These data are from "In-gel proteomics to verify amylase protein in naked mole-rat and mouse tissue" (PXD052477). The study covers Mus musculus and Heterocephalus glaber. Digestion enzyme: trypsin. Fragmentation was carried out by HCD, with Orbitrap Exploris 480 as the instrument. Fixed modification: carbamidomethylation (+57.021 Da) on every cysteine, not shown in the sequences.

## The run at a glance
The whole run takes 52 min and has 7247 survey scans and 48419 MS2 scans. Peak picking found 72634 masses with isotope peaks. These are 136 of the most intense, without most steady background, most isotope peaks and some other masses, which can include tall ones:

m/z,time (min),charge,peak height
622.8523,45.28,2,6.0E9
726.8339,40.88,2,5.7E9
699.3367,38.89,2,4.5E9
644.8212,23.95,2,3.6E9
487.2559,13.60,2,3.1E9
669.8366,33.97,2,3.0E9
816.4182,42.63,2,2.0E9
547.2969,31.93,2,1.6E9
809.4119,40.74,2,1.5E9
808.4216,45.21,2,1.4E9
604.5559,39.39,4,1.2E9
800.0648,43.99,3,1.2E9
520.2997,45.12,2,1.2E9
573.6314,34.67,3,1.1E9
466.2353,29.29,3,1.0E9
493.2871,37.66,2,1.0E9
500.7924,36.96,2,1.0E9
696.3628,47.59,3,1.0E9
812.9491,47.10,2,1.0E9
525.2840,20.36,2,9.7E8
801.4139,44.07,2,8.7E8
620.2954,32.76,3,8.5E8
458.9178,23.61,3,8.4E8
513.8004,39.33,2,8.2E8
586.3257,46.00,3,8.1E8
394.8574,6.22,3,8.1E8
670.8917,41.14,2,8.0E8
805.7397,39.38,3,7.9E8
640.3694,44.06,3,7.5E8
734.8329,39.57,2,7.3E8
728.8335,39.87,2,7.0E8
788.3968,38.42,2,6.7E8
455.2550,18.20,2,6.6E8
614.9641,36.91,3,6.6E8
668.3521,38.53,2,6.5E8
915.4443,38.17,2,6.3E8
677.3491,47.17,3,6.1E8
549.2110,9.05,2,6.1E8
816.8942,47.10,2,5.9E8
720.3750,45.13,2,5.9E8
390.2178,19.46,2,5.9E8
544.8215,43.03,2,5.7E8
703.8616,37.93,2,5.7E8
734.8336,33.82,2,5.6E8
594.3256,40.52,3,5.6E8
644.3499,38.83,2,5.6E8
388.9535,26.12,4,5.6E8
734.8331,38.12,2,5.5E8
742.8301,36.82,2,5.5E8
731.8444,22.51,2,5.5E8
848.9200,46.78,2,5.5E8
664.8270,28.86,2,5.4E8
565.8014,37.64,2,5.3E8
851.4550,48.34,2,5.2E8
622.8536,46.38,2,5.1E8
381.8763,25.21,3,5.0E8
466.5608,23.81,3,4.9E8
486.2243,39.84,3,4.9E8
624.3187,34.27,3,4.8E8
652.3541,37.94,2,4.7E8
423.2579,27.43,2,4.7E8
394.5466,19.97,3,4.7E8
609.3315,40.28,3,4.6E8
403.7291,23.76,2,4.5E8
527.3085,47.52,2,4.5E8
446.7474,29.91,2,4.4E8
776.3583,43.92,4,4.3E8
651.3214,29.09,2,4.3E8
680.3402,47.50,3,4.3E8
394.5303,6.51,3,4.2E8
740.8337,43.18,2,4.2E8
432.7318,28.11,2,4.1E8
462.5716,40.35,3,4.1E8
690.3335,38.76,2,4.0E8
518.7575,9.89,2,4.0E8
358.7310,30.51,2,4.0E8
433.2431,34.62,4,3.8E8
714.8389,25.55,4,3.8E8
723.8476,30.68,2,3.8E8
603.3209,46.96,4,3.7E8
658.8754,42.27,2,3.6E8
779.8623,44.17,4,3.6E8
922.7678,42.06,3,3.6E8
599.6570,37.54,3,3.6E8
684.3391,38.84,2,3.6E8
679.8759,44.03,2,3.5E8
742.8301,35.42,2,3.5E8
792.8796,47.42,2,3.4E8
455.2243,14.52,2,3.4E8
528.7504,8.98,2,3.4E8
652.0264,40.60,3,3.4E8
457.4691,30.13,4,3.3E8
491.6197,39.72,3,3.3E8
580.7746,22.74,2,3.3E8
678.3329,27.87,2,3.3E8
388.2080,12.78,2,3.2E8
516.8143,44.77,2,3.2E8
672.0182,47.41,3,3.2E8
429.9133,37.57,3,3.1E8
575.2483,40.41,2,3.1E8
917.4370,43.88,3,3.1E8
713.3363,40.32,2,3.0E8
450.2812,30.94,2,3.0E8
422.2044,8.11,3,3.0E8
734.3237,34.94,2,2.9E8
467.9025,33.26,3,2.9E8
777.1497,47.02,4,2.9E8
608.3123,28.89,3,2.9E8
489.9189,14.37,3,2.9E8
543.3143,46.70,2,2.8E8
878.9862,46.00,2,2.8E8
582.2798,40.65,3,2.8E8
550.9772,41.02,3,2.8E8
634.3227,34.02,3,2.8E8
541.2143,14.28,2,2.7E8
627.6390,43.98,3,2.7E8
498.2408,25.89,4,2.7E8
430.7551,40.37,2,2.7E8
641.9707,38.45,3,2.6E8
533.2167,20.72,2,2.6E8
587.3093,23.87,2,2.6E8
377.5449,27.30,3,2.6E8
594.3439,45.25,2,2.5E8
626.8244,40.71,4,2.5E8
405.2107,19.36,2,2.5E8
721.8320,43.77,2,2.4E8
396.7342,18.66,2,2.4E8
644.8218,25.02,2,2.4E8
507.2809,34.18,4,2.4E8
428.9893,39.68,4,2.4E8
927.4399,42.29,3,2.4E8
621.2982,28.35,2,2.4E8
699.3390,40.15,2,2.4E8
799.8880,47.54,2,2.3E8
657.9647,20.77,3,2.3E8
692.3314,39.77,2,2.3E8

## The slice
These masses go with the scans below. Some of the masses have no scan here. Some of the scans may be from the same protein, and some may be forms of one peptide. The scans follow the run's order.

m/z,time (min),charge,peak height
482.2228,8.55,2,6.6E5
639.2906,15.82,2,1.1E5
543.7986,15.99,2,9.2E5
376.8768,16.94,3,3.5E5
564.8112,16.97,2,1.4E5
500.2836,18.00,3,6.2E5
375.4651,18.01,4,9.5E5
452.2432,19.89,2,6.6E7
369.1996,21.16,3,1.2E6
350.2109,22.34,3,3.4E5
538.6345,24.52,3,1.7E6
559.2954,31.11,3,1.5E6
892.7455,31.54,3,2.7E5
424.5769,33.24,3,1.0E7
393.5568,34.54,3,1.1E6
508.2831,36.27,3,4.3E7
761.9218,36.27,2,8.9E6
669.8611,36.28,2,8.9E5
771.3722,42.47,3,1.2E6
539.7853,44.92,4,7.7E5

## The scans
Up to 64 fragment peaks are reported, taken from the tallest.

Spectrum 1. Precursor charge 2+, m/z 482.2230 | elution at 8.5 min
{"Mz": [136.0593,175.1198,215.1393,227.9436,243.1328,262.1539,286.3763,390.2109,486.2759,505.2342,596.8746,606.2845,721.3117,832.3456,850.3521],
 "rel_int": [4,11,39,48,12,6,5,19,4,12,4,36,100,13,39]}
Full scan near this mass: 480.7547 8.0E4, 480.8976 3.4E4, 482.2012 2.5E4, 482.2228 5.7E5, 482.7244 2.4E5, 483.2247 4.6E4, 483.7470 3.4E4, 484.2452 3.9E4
First choice: LEDTDQSR
Estimated probability: 99%
Could also be: none
Fragment assignments:
* 175.1198 = y1
* 262.1539 = y2
* 390.2109 = y3
* 505.2342 = y4
* 606.2845 = y5
* 721.3117 = y6
* 850.3521 = y7
* 243.1328 = b2
* 832.3456 = y7-18
* 215.1393 = a2

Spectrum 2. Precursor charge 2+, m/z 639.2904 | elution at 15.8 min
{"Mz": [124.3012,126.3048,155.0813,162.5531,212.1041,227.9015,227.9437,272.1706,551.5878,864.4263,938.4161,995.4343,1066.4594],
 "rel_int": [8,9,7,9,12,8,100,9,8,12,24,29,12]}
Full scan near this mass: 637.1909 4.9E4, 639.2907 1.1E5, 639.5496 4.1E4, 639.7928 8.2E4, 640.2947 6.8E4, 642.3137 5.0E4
First choice: GGPAGPYCQSQR
Estimated probability: 90%
Could also be: none
Fragment assignments:
* 938.4161 = y7
* 995.4343 = y8
* 1066.4594 = y9
* 212.1041 = b3

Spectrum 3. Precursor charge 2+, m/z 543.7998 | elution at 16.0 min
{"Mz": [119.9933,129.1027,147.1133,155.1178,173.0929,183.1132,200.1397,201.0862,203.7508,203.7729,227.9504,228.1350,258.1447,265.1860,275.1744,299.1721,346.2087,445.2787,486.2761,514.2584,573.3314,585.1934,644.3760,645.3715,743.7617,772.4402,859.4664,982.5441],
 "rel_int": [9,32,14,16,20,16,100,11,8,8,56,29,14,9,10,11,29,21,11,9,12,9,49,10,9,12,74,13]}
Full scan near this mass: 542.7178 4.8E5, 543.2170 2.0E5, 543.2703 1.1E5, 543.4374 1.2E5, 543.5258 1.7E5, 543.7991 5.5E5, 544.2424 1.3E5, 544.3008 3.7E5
First choice: NLSQAQVAQK
Estimated probability: 99%
Could also be: none
Fragment assignments:
* 147.1133 = y1
* 275.1744 = y2
* 346.2087 = y3
* 445.2787 = y4
* 573.3314 = y5
* 644.3760 = y6
* 772.4402 = y7
* 859.4664 = y8
* 228.1350 = b2
* 514.2584 = b5
* 129.1027 = y1-18
* 258.1447 = y2-17
* 200.1397 = a2
* 299.1721 = int AQV

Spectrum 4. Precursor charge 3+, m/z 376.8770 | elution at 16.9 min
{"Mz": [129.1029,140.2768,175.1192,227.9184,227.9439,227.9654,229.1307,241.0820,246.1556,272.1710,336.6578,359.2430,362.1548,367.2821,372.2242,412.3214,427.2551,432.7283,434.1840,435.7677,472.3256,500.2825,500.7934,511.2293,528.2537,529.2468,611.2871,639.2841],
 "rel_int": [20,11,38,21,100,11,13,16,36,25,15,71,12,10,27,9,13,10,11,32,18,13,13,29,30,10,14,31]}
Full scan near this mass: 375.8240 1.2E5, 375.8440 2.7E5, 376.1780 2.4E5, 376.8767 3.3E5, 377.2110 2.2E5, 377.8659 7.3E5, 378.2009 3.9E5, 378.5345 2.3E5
First choice: EENRQILAR
Estimated probability: 99%
Could also be: none
Fragment assignments:
* 175.1192 = y1
* 246.1556 = y2
* 359.2430 = y3
* 472.3256 = y4
* 435.7677 = y7(2+)
* 500.2825 = y8(2+)
* 529.2468 = b4
* 229.1307 = y2-17
* 427.2551 = y7-17(2+)
* 241.0820 = b2-18
* 511.2293 = b4-18
* 639.2841 = b5-18
* 528.2537 = int ENRQ

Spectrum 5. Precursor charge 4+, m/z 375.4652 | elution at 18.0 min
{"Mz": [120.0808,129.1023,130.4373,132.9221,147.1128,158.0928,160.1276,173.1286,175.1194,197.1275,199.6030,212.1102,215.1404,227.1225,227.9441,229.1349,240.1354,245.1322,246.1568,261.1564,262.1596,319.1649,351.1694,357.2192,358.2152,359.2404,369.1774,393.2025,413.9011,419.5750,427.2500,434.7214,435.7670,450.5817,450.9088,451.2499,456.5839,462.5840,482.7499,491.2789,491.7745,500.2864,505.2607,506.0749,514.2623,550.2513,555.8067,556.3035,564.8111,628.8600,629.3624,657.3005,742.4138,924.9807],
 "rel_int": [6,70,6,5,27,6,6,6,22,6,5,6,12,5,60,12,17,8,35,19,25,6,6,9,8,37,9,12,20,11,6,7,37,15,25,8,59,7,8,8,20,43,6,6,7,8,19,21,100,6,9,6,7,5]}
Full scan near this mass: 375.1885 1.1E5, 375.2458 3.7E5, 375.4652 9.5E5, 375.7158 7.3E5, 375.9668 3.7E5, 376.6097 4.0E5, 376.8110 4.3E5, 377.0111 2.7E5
Relative to scan 4, the neutral mass is about 370.22 Da heavier. Shared peaks include scan 4's y1, y2, y3, y7(2+) and y8(2+).
First choice: LEKEENRQILAR
Estimated probability: 99%
Could also be: none
Fragment assignments:
* 175.1194 = y1
* 246.1568 = y2
* 359.2404 = y3
* 435.7670 = y7(2+)
* 500.2864 = y8(2+)
* 564.8111 = y9(2+)
* 628.8600 = y10(2+)
* 419.5750 = y10(3+)
* 462.5840 = y11(3+)
* 514.2623 = b8(2+)
* 158.0928 = y1-17
* 427.2500 = y7-17(2+)
* 491.2789 = y8-18(2+)
* 491.7745 = y8-17(2+)
* 555.8067 = y9-18(2+)
* 505.2607 = b8-18(2+)
* 215.1404 = a2
* 556.3035 = y9-18(2+) isotope
* 629.3624 = y10(2+) isotope

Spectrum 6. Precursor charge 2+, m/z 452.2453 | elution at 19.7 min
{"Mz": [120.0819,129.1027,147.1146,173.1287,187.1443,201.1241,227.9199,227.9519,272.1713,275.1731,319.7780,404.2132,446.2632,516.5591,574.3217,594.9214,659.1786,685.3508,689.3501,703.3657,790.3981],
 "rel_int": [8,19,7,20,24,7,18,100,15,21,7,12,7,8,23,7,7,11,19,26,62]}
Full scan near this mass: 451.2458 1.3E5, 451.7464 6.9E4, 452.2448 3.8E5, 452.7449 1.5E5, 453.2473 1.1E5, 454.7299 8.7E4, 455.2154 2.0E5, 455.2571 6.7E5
First choice: LSEGLEGAK
Estimated probability: 99%
Could also be: none
Fragment assignments:
* 147.1146 = y1
* 275.1731 = y3
* 404.2132 = y4
* 574.3217 = y6
* 703.3657 = y7
* 790.3981 = y8
* 201.1241 = b2
* 129.1027 = y1-18
* 685.3508 = y7-18
* 173.1287 = a2

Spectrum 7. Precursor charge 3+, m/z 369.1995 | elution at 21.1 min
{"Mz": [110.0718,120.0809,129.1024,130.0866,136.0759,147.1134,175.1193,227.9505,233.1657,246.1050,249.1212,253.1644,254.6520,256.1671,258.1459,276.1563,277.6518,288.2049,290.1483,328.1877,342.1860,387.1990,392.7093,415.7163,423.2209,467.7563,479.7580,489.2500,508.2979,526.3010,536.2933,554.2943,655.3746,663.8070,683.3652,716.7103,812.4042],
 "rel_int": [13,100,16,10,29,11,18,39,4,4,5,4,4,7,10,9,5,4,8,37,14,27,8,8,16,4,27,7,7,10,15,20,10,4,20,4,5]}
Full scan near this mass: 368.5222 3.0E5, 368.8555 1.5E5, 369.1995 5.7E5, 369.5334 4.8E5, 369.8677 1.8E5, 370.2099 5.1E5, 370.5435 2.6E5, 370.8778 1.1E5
First choice: FLREHFEK
Estimated probability: 75%
Could also be: none
Fragment assignments:
* 147.1134 = y1
* 276.1563 = y2
* 423.2209 = y3
* 479.7580 = y7(2+)
* 683.3652 = b5
* 342.1860 = b5(2+)
* 415.7163 = b6(2+)
* 129.1024 = y1-18
* 130.0866 = y1-17
* 258.1459 = y2-18
* 233.1657 = a2
* 536.2933 = int LREH
* 110.0718 = imm H
* 120.0809 = imm F

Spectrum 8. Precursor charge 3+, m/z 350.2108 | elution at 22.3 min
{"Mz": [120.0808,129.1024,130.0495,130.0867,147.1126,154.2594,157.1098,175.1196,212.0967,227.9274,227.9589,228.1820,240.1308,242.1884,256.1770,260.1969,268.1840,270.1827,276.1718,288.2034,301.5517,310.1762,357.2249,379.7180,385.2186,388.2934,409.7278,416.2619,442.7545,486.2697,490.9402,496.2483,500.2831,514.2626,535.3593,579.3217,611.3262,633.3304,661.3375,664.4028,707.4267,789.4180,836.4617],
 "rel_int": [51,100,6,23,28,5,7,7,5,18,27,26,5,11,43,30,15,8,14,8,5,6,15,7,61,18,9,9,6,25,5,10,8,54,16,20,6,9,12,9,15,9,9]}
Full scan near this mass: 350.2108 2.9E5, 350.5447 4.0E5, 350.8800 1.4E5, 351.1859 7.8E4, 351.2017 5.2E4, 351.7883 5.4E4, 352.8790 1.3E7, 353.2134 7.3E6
First choice: RVEEFKLK
Estimated probability: 99%
Could also be: none
Fragment assignments:
* 147.1126 = y1
* 260.1969 = y2
* 388.2934 = y3
* 535.3593 = y4
* 268.1840 = y4(2+)
* 664.4028 = y5
* 256.1770 = b2
* 385.2186 = b3
* 514.2626 = b4
* 661.3375 = b5
* 789.4180 = b6
* 129.1024 = y1-18
* 130.0867 = y1-17
* 242.1884 = y2-18
* 120.0808 = b2-17(2+)
* 496.2483 = b4-18
* 442.7545 = b7-18(2+)
* 228.1820 = a2
* 357.2249 = a3
* 486.2697 = a4
* 276.1718 = int FK

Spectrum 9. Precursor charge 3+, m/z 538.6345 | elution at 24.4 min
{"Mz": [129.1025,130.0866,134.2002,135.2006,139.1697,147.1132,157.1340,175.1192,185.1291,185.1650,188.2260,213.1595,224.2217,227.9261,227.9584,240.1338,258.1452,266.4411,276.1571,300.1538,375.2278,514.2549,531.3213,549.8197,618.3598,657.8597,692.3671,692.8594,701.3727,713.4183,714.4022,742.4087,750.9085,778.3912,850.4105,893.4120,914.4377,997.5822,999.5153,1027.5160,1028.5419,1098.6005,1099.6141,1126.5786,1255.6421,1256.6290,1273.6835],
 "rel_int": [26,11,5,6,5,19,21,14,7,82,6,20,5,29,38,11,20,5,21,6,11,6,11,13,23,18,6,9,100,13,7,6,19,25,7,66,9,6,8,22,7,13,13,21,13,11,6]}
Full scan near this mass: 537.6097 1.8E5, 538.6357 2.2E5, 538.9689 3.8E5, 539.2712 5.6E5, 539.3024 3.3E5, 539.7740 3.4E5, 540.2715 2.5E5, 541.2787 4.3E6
First choice: LVSSETQRPQLVEK
Estimated probability: 99%
Could also be: none
Fragment assignments:
* 147.1132 = y1
* 276.1571 = y2
* 375.2278 = y3
* 713.4183 = y6
* 997.5822 = y8
* 549.8197 = y9(2+)
* 657.8597 = y11(2+)
* 701.3727 = y12(2+)
* 750.9085 = y13(2+)
* 213.1595 = b2
* 1126.5786 = b10
* 129.1025 = y1-18
* 130.0866 = y1-17
* 258.1452 = y2-18
* 692.3671 = y12-18(2+)
* 692.8594 = y12-17(2+)
* 185.1650 = a2
* 1098.6005 = a10

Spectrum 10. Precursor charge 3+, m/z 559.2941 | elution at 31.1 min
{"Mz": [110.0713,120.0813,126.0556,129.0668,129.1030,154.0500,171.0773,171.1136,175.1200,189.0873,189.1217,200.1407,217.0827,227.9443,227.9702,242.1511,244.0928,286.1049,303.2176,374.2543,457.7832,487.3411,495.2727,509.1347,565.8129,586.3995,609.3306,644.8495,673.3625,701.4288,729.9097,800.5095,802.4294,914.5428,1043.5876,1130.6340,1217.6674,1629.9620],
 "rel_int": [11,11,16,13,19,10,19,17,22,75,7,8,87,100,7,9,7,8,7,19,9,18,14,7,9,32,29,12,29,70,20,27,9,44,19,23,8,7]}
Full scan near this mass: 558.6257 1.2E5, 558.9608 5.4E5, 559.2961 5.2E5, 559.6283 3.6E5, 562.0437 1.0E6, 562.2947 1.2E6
First choice: SELGASSENVDVIAKR selected as M+1
Estimated probability: 99%
Could also be: none
Fragment assignments:
* 175.1200 = y1
* 303.2176 = y2
* 374.2543 = y3
* 487.3411 = y4
* 586.3995 = y5
* 701.4288 = y6
* 800.5095 = y7
* 914.5428 = y8
* 457.7832 = y8(2+)
* 1043.5876 = y9
* 1130.6340 = y10
* 565.8129 = y10(2+)
* 1217.6674 = y11
* 609.3306 = y11(2+)
* 644.8495 = y12(2+)
* 673.3625 = y13(2+)
* 729.9097 = y14(2+)
* 217.0827 = b2
* 189.0873 = a2
* 129.0668 = int GA
* 171.1136 = int LG
* 200.1407 = int AK
* 242.1511 = int LGA
* 244.0928 = int EN

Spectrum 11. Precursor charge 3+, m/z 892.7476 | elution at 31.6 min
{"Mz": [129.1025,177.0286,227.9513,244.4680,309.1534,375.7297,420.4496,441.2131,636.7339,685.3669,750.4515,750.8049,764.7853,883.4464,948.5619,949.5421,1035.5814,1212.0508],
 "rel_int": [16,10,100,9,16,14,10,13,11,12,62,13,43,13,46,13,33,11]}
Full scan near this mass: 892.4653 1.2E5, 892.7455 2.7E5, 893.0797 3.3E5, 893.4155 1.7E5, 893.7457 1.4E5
First choice: [-17.0265]-QKSNSQCDSHDEEISPTPPNPVVK
Estimated probability: 60%
Could also be: none
Fragment assignments:
* 750.4515 = y7
* 375.7297 = y7(2+)
* 948.5619 = y9
* 1035.5814 = y10
* 441.2131 = b4
* 764.7853 = b13(2+)
* 129.1025 = y1-18
* 309.1534 = b3-18

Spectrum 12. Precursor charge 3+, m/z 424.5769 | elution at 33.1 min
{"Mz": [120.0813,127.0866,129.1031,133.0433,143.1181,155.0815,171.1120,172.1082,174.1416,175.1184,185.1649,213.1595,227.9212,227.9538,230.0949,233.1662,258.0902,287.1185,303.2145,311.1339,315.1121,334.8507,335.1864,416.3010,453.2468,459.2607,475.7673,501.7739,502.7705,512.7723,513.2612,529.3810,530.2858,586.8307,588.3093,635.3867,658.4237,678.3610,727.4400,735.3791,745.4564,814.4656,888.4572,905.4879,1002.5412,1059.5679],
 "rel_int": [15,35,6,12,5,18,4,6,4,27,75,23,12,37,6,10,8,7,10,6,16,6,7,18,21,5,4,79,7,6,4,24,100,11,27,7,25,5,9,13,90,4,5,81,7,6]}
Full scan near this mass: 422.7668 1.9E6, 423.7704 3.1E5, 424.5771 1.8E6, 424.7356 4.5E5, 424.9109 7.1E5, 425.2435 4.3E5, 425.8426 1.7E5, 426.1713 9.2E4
First choice: VLGPCSEILKR
Estimated probability: 99%
Could also be: none
Fragment assignments:
* 175.1184 = y1
* 303.2145 = y2
* 416.3010 = y3
* 529.3810 = y4
* 658.4237 = y5
* 745.4564 = y6
* 905.4879 = y7
* 453.2468 = y7(2+)
* 1002.5412 = y8
* 501.7739 = y8(2+)
* 334.8507 = y8(3+)
* 1059.5679 = y9
* 530.2858 = y9(2+)
* 586.8307 = y10(2+)
* 213.1595 = b2
* 727.4400 = y6-18
* 888.4572 = y7-17
* 185.1649 = a2
* 127.0866 = int GP-28
* 143.1181 = int LG-28
* 155.0815 = int GP
* 171.1120 = int LG
* 230.0949 = int PC-28
* 258.0902 = int PC
* 315.1121 = int GPC
* 133.0433 = imm C(cam)
* 335.1864 = y8(3+) isotope

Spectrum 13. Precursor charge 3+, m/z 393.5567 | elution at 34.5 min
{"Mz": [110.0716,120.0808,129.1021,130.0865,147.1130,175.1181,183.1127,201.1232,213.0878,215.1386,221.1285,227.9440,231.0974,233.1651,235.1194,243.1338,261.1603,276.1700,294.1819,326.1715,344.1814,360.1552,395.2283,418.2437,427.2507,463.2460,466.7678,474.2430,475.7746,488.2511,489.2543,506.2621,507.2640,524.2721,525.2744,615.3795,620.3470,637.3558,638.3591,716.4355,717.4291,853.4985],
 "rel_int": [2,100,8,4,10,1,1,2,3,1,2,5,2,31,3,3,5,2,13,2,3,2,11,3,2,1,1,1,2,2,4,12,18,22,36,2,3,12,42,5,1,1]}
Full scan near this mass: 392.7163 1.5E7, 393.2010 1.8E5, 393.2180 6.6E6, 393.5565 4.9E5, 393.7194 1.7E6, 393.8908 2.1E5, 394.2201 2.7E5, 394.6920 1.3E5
First choice: LDPHTLEVVR
Estimated probability: 85%
Could also be: none
Fragment assignments:
* 175.1181 = y1
* 615.3795 = y5
* 716.4355 = y6
* 853.4985 = y7
* 427.2507 = y7(2+)
* 475.7746 = y8(2+)
* 326.1715 = b3
* 418.2437 = y7-18(2+)
* 466.7678 = y8-18(2+)
* 201.1232 = a2
* 110.0716 = imm H

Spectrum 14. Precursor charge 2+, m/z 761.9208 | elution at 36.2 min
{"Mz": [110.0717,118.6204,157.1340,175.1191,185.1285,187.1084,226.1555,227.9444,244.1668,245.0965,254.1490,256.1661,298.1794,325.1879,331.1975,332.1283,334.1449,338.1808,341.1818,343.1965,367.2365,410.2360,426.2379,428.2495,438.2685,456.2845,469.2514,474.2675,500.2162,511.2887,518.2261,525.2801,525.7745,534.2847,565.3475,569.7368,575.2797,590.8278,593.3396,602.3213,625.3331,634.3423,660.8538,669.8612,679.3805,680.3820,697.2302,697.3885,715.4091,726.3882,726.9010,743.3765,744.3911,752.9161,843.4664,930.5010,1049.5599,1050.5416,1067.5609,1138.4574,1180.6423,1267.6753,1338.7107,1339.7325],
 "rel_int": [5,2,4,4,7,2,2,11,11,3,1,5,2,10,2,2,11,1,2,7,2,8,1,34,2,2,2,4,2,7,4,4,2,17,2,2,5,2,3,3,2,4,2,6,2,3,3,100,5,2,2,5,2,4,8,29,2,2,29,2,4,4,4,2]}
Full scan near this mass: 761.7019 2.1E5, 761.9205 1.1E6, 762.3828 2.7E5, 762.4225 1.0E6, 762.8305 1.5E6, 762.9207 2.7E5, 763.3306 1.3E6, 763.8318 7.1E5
First choice: ALASIHSQLQGLER
Estimated probability: 99%
Could also be: none
Fragment assignments:
* 175.1191 = y1
* 474.2675 = y4
* 602.3213 = y5
* 715.4091 = y6
* 843.4664 = y7
* 930.5010 = y8
* 1067.5609 = y9
* 534.2847 = y9(2+)
* 1180.6423 = y10
* 590.8278 = y10(2+)
* 1267.6753 = y11
* 634.3423 = y11(2+)
* 1338.7107 = y12
* 669.8612 = y12(2+)
* 185.1285 = b2
* 256.1661 = b3
* 343.1965 = b4
* 456.2845 = b5
* 593.3396 = b6
* 1050.5416 = y9-17
* 525.7745 = y9-17(2+)
* 625.3331 = y11-18(2+)
* 660.8538 = y12-18(2+)
* 325.1879 = b4-18
* 438.2685 = b5-18
* 157.1340 = a2
* 565.3475 = a6
* 752.9161 = p-18(2+)
* 338.1808 = int SIH
* 110.0717 = imm H

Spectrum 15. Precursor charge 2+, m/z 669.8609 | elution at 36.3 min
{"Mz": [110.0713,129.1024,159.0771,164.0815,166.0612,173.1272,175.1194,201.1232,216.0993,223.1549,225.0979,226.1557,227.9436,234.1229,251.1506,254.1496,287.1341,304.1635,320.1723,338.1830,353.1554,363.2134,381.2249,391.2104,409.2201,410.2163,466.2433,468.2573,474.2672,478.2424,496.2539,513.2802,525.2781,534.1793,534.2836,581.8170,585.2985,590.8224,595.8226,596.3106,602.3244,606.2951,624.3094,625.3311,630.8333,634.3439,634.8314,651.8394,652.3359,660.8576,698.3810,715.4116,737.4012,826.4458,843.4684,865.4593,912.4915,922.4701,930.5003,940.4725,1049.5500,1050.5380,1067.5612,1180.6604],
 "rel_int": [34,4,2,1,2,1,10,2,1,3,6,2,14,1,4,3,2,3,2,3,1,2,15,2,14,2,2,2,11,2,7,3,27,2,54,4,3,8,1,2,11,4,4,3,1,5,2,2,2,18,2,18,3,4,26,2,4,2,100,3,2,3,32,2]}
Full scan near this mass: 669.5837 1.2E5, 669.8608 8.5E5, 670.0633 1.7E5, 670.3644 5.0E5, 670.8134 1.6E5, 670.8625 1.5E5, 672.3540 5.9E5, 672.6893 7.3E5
Against scan 14, this peptide measures about 184.12 Da lighter. The two peak together, so the shorter may have broken off the longer in the ion source. The peaks in common include scan 14's y6, y7, y8, y9, y9(2+), y10, y10(2+) and y11(2+). Moved by the same mass: that scan's b4 to 159.0771 (b2 here), b6 to 409.2201 (b4 here).
First choice: ASIHSQLQGLER
Estimated probability: 99%
Could also be: none
Fragment assignments:
* 175.1194 = y1
* 304.1635 = y2
* 474.2672 = y4
* 602.3244 = y5
* 715.4116 = y6
* 843.4684 = y7
* 930.5003 = y8
* 1067.5612 = y9
* 534.2836 = y9(2+)
* 1180.6604 = y10
* 590.8224 = y10(2+)
* 634.3439 = y11(2+)
* 159.0771 = b2
* 409.2201 = b4
* 496.2539 = b5
* 624.3094 = b6
* 737.4012 = b7
* 865.4593 = b8
* 922.4701 = b9
* 287.1341 = y2-17
* 585.2985 = y5-17
* 698.3810 = y6-17
* 826.4458 = y7-17
* 912.4915 = y8-18
* 1049.5500 = y9-18
* 1050.5380 = y9-17
* 525.2781 = y9-18(2+)
* 581.8170 = y10-18(2+)
* 625.3311 = y11-18(2+)
* 254.1496 = b3-18
* 391.2104 = b4-18
* 478.2424 = b5-18
* 606.2951 = b6-18
* 381.2249 = a4
* 468.2573 = a5
* 660.8576 = p-18(2+)
* 173.1272 = int SI-28
* 201.1232 = int SI
* 216.0993 = int SQ
* 223.1549 = int IH-28
* 225.0979 = int HS
* 251.1506 = int IH
* 320.1723 = int SIH-18
* 338.1830 = int SIH
* 353.1554 = int HSQ
* 466.2433 = int IHSQ
* 110.0713 = imm H

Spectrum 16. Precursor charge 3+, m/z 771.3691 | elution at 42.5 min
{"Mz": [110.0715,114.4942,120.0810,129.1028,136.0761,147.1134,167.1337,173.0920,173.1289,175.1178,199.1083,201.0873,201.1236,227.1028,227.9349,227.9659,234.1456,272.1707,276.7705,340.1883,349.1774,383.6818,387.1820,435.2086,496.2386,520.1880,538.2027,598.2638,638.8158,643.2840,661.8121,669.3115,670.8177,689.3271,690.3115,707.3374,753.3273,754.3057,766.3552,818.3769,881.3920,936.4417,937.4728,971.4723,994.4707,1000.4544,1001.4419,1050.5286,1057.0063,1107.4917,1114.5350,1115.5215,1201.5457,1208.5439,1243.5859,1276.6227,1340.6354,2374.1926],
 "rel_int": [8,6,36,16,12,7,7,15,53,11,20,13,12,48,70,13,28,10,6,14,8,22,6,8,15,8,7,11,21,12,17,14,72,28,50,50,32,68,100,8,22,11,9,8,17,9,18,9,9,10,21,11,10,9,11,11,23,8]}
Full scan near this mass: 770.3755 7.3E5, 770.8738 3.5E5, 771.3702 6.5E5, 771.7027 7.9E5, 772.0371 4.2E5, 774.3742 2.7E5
First choice: EAFGSELQNKDVLDPAYMER
Estimated probability: 90%
Could also be: none
Fragment assignments:
* 175.1178 = y1
* 435.2086 = y3
* 598.2638 = y4
* 669.3115 = y5
* 766.3552 = y6
* 383.6818 = y6(2+)
* 881.3920 = y7
* 994.4707 = y8
* 1208.5439 = y10
* 201.0873 = b2
* 1201.5457 = b11-18
* 173.0920 = a2
* 120.0810 = imm F
* 136.0761 = imm Y

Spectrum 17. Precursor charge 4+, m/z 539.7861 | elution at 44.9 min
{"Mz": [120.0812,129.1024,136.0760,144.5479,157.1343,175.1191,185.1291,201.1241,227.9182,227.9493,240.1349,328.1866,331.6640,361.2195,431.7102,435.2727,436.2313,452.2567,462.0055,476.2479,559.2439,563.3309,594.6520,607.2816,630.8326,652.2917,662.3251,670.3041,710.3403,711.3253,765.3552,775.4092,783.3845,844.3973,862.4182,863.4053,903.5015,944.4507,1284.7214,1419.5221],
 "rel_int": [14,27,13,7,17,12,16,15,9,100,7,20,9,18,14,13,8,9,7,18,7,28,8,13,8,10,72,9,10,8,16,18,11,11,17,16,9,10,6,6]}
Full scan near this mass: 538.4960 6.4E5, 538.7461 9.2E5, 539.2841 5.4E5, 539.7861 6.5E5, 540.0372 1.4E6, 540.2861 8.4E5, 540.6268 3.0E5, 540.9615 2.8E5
First choice: ITCHSALLDLEKLPEFNR
Estimated probability: 99%
Could also be: none
Fragment assignments:
* 175.1191 = y1
* 436.2313 = y3
* 662.3251 = y5
* 331.6640 = y5(2+)
* 775.4092 = y6
* 903.5015 = y7
* 452.2567 = y7(2+)
* 630.8326 = y10(2+)
* 594.6520 = y15(3+)
* 670.3041 = b6
* 783.3845 = b7
* 652.2917 = b6-18
* 120.0812 = imm F

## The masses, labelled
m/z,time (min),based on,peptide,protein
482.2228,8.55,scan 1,LEDTDQSR,Ears2
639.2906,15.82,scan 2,GGPAGPYCQSQR,Ears2
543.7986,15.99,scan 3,NLSQAQVAQK,Ears2
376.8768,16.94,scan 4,EENRQILAR,Prkar1b
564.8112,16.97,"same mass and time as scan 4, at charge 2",EENRQILAR,Prkar1b
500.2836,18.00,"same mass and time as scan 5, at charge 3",LEKEENRQILAR,Prkar1b
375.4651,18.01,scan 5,LEKEENRQILAR,Prkar1b
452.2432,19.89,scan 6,LSEGLEGAK,Ears2
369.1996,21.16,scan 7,FLREHFEK (uncertain),"Prkar1b, if the peptide is right"
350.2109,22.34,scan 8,RVEEFKLK,Idh1 (or a close relative)
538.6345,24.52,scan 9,LVSSETQRPQLVEK,Ears2
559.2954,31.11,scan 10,SELGASSENVDVIAKR selected as M+1,Ears2
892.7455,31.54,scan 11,[-17.0265]-QKSNSQCDSHDEEISPTPPNPVVK (uncertain),"Prkar1b, if the peptide is right"
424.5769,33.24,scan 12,VLGPCSEILKR,Prkar1b
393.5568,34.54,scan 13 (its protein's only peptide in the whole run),LDPHTLEVVR,Olfm2 (rests on one peptide)
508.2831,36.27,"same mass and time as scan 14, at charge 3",ALASIHSQLQGLER,Ttyh1
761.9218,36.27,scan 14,ALASIHSQLQGLER,Ttyh1
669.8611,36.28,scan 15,ASIHSQLQGLER,Ttyh1
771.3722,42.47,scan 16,EAFGSELQNKDVLDPAYMER,Ears2
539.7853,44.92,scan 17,ITCHSALLDLEKLPEFNR,Ears2

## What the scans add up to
- Scans 1, 2, 3, 6, 9, 10, 16 and 17: 8 peptides of Nondiscriminating glutamyl-tRNA synthetase EARS2, mitochondrial (Ears2, Q9CXJ1, Mus musculus). These scans cover residues 75-82, 109-120, 169-178, 339-356, 362-375, 382-401, 433-448 and 472-480 of its 523 residues.
- Scans 4, 5 and 12: 3 peptides of cAMP-dependent protein kinase type I-beta regulatory subunit (Prkar1b, P12849, Mus musculus). These scans cover residues 57-68 and 358-368 of its 381 residues. Scans 7 and 11 may belong here too.
- Scans 14 and 15: 2 peptides of Protein tweety homolog 1 (Ttyh1, Q9D3A9, Mus musculus). These scans cover residues 321-334 of its 450 residues.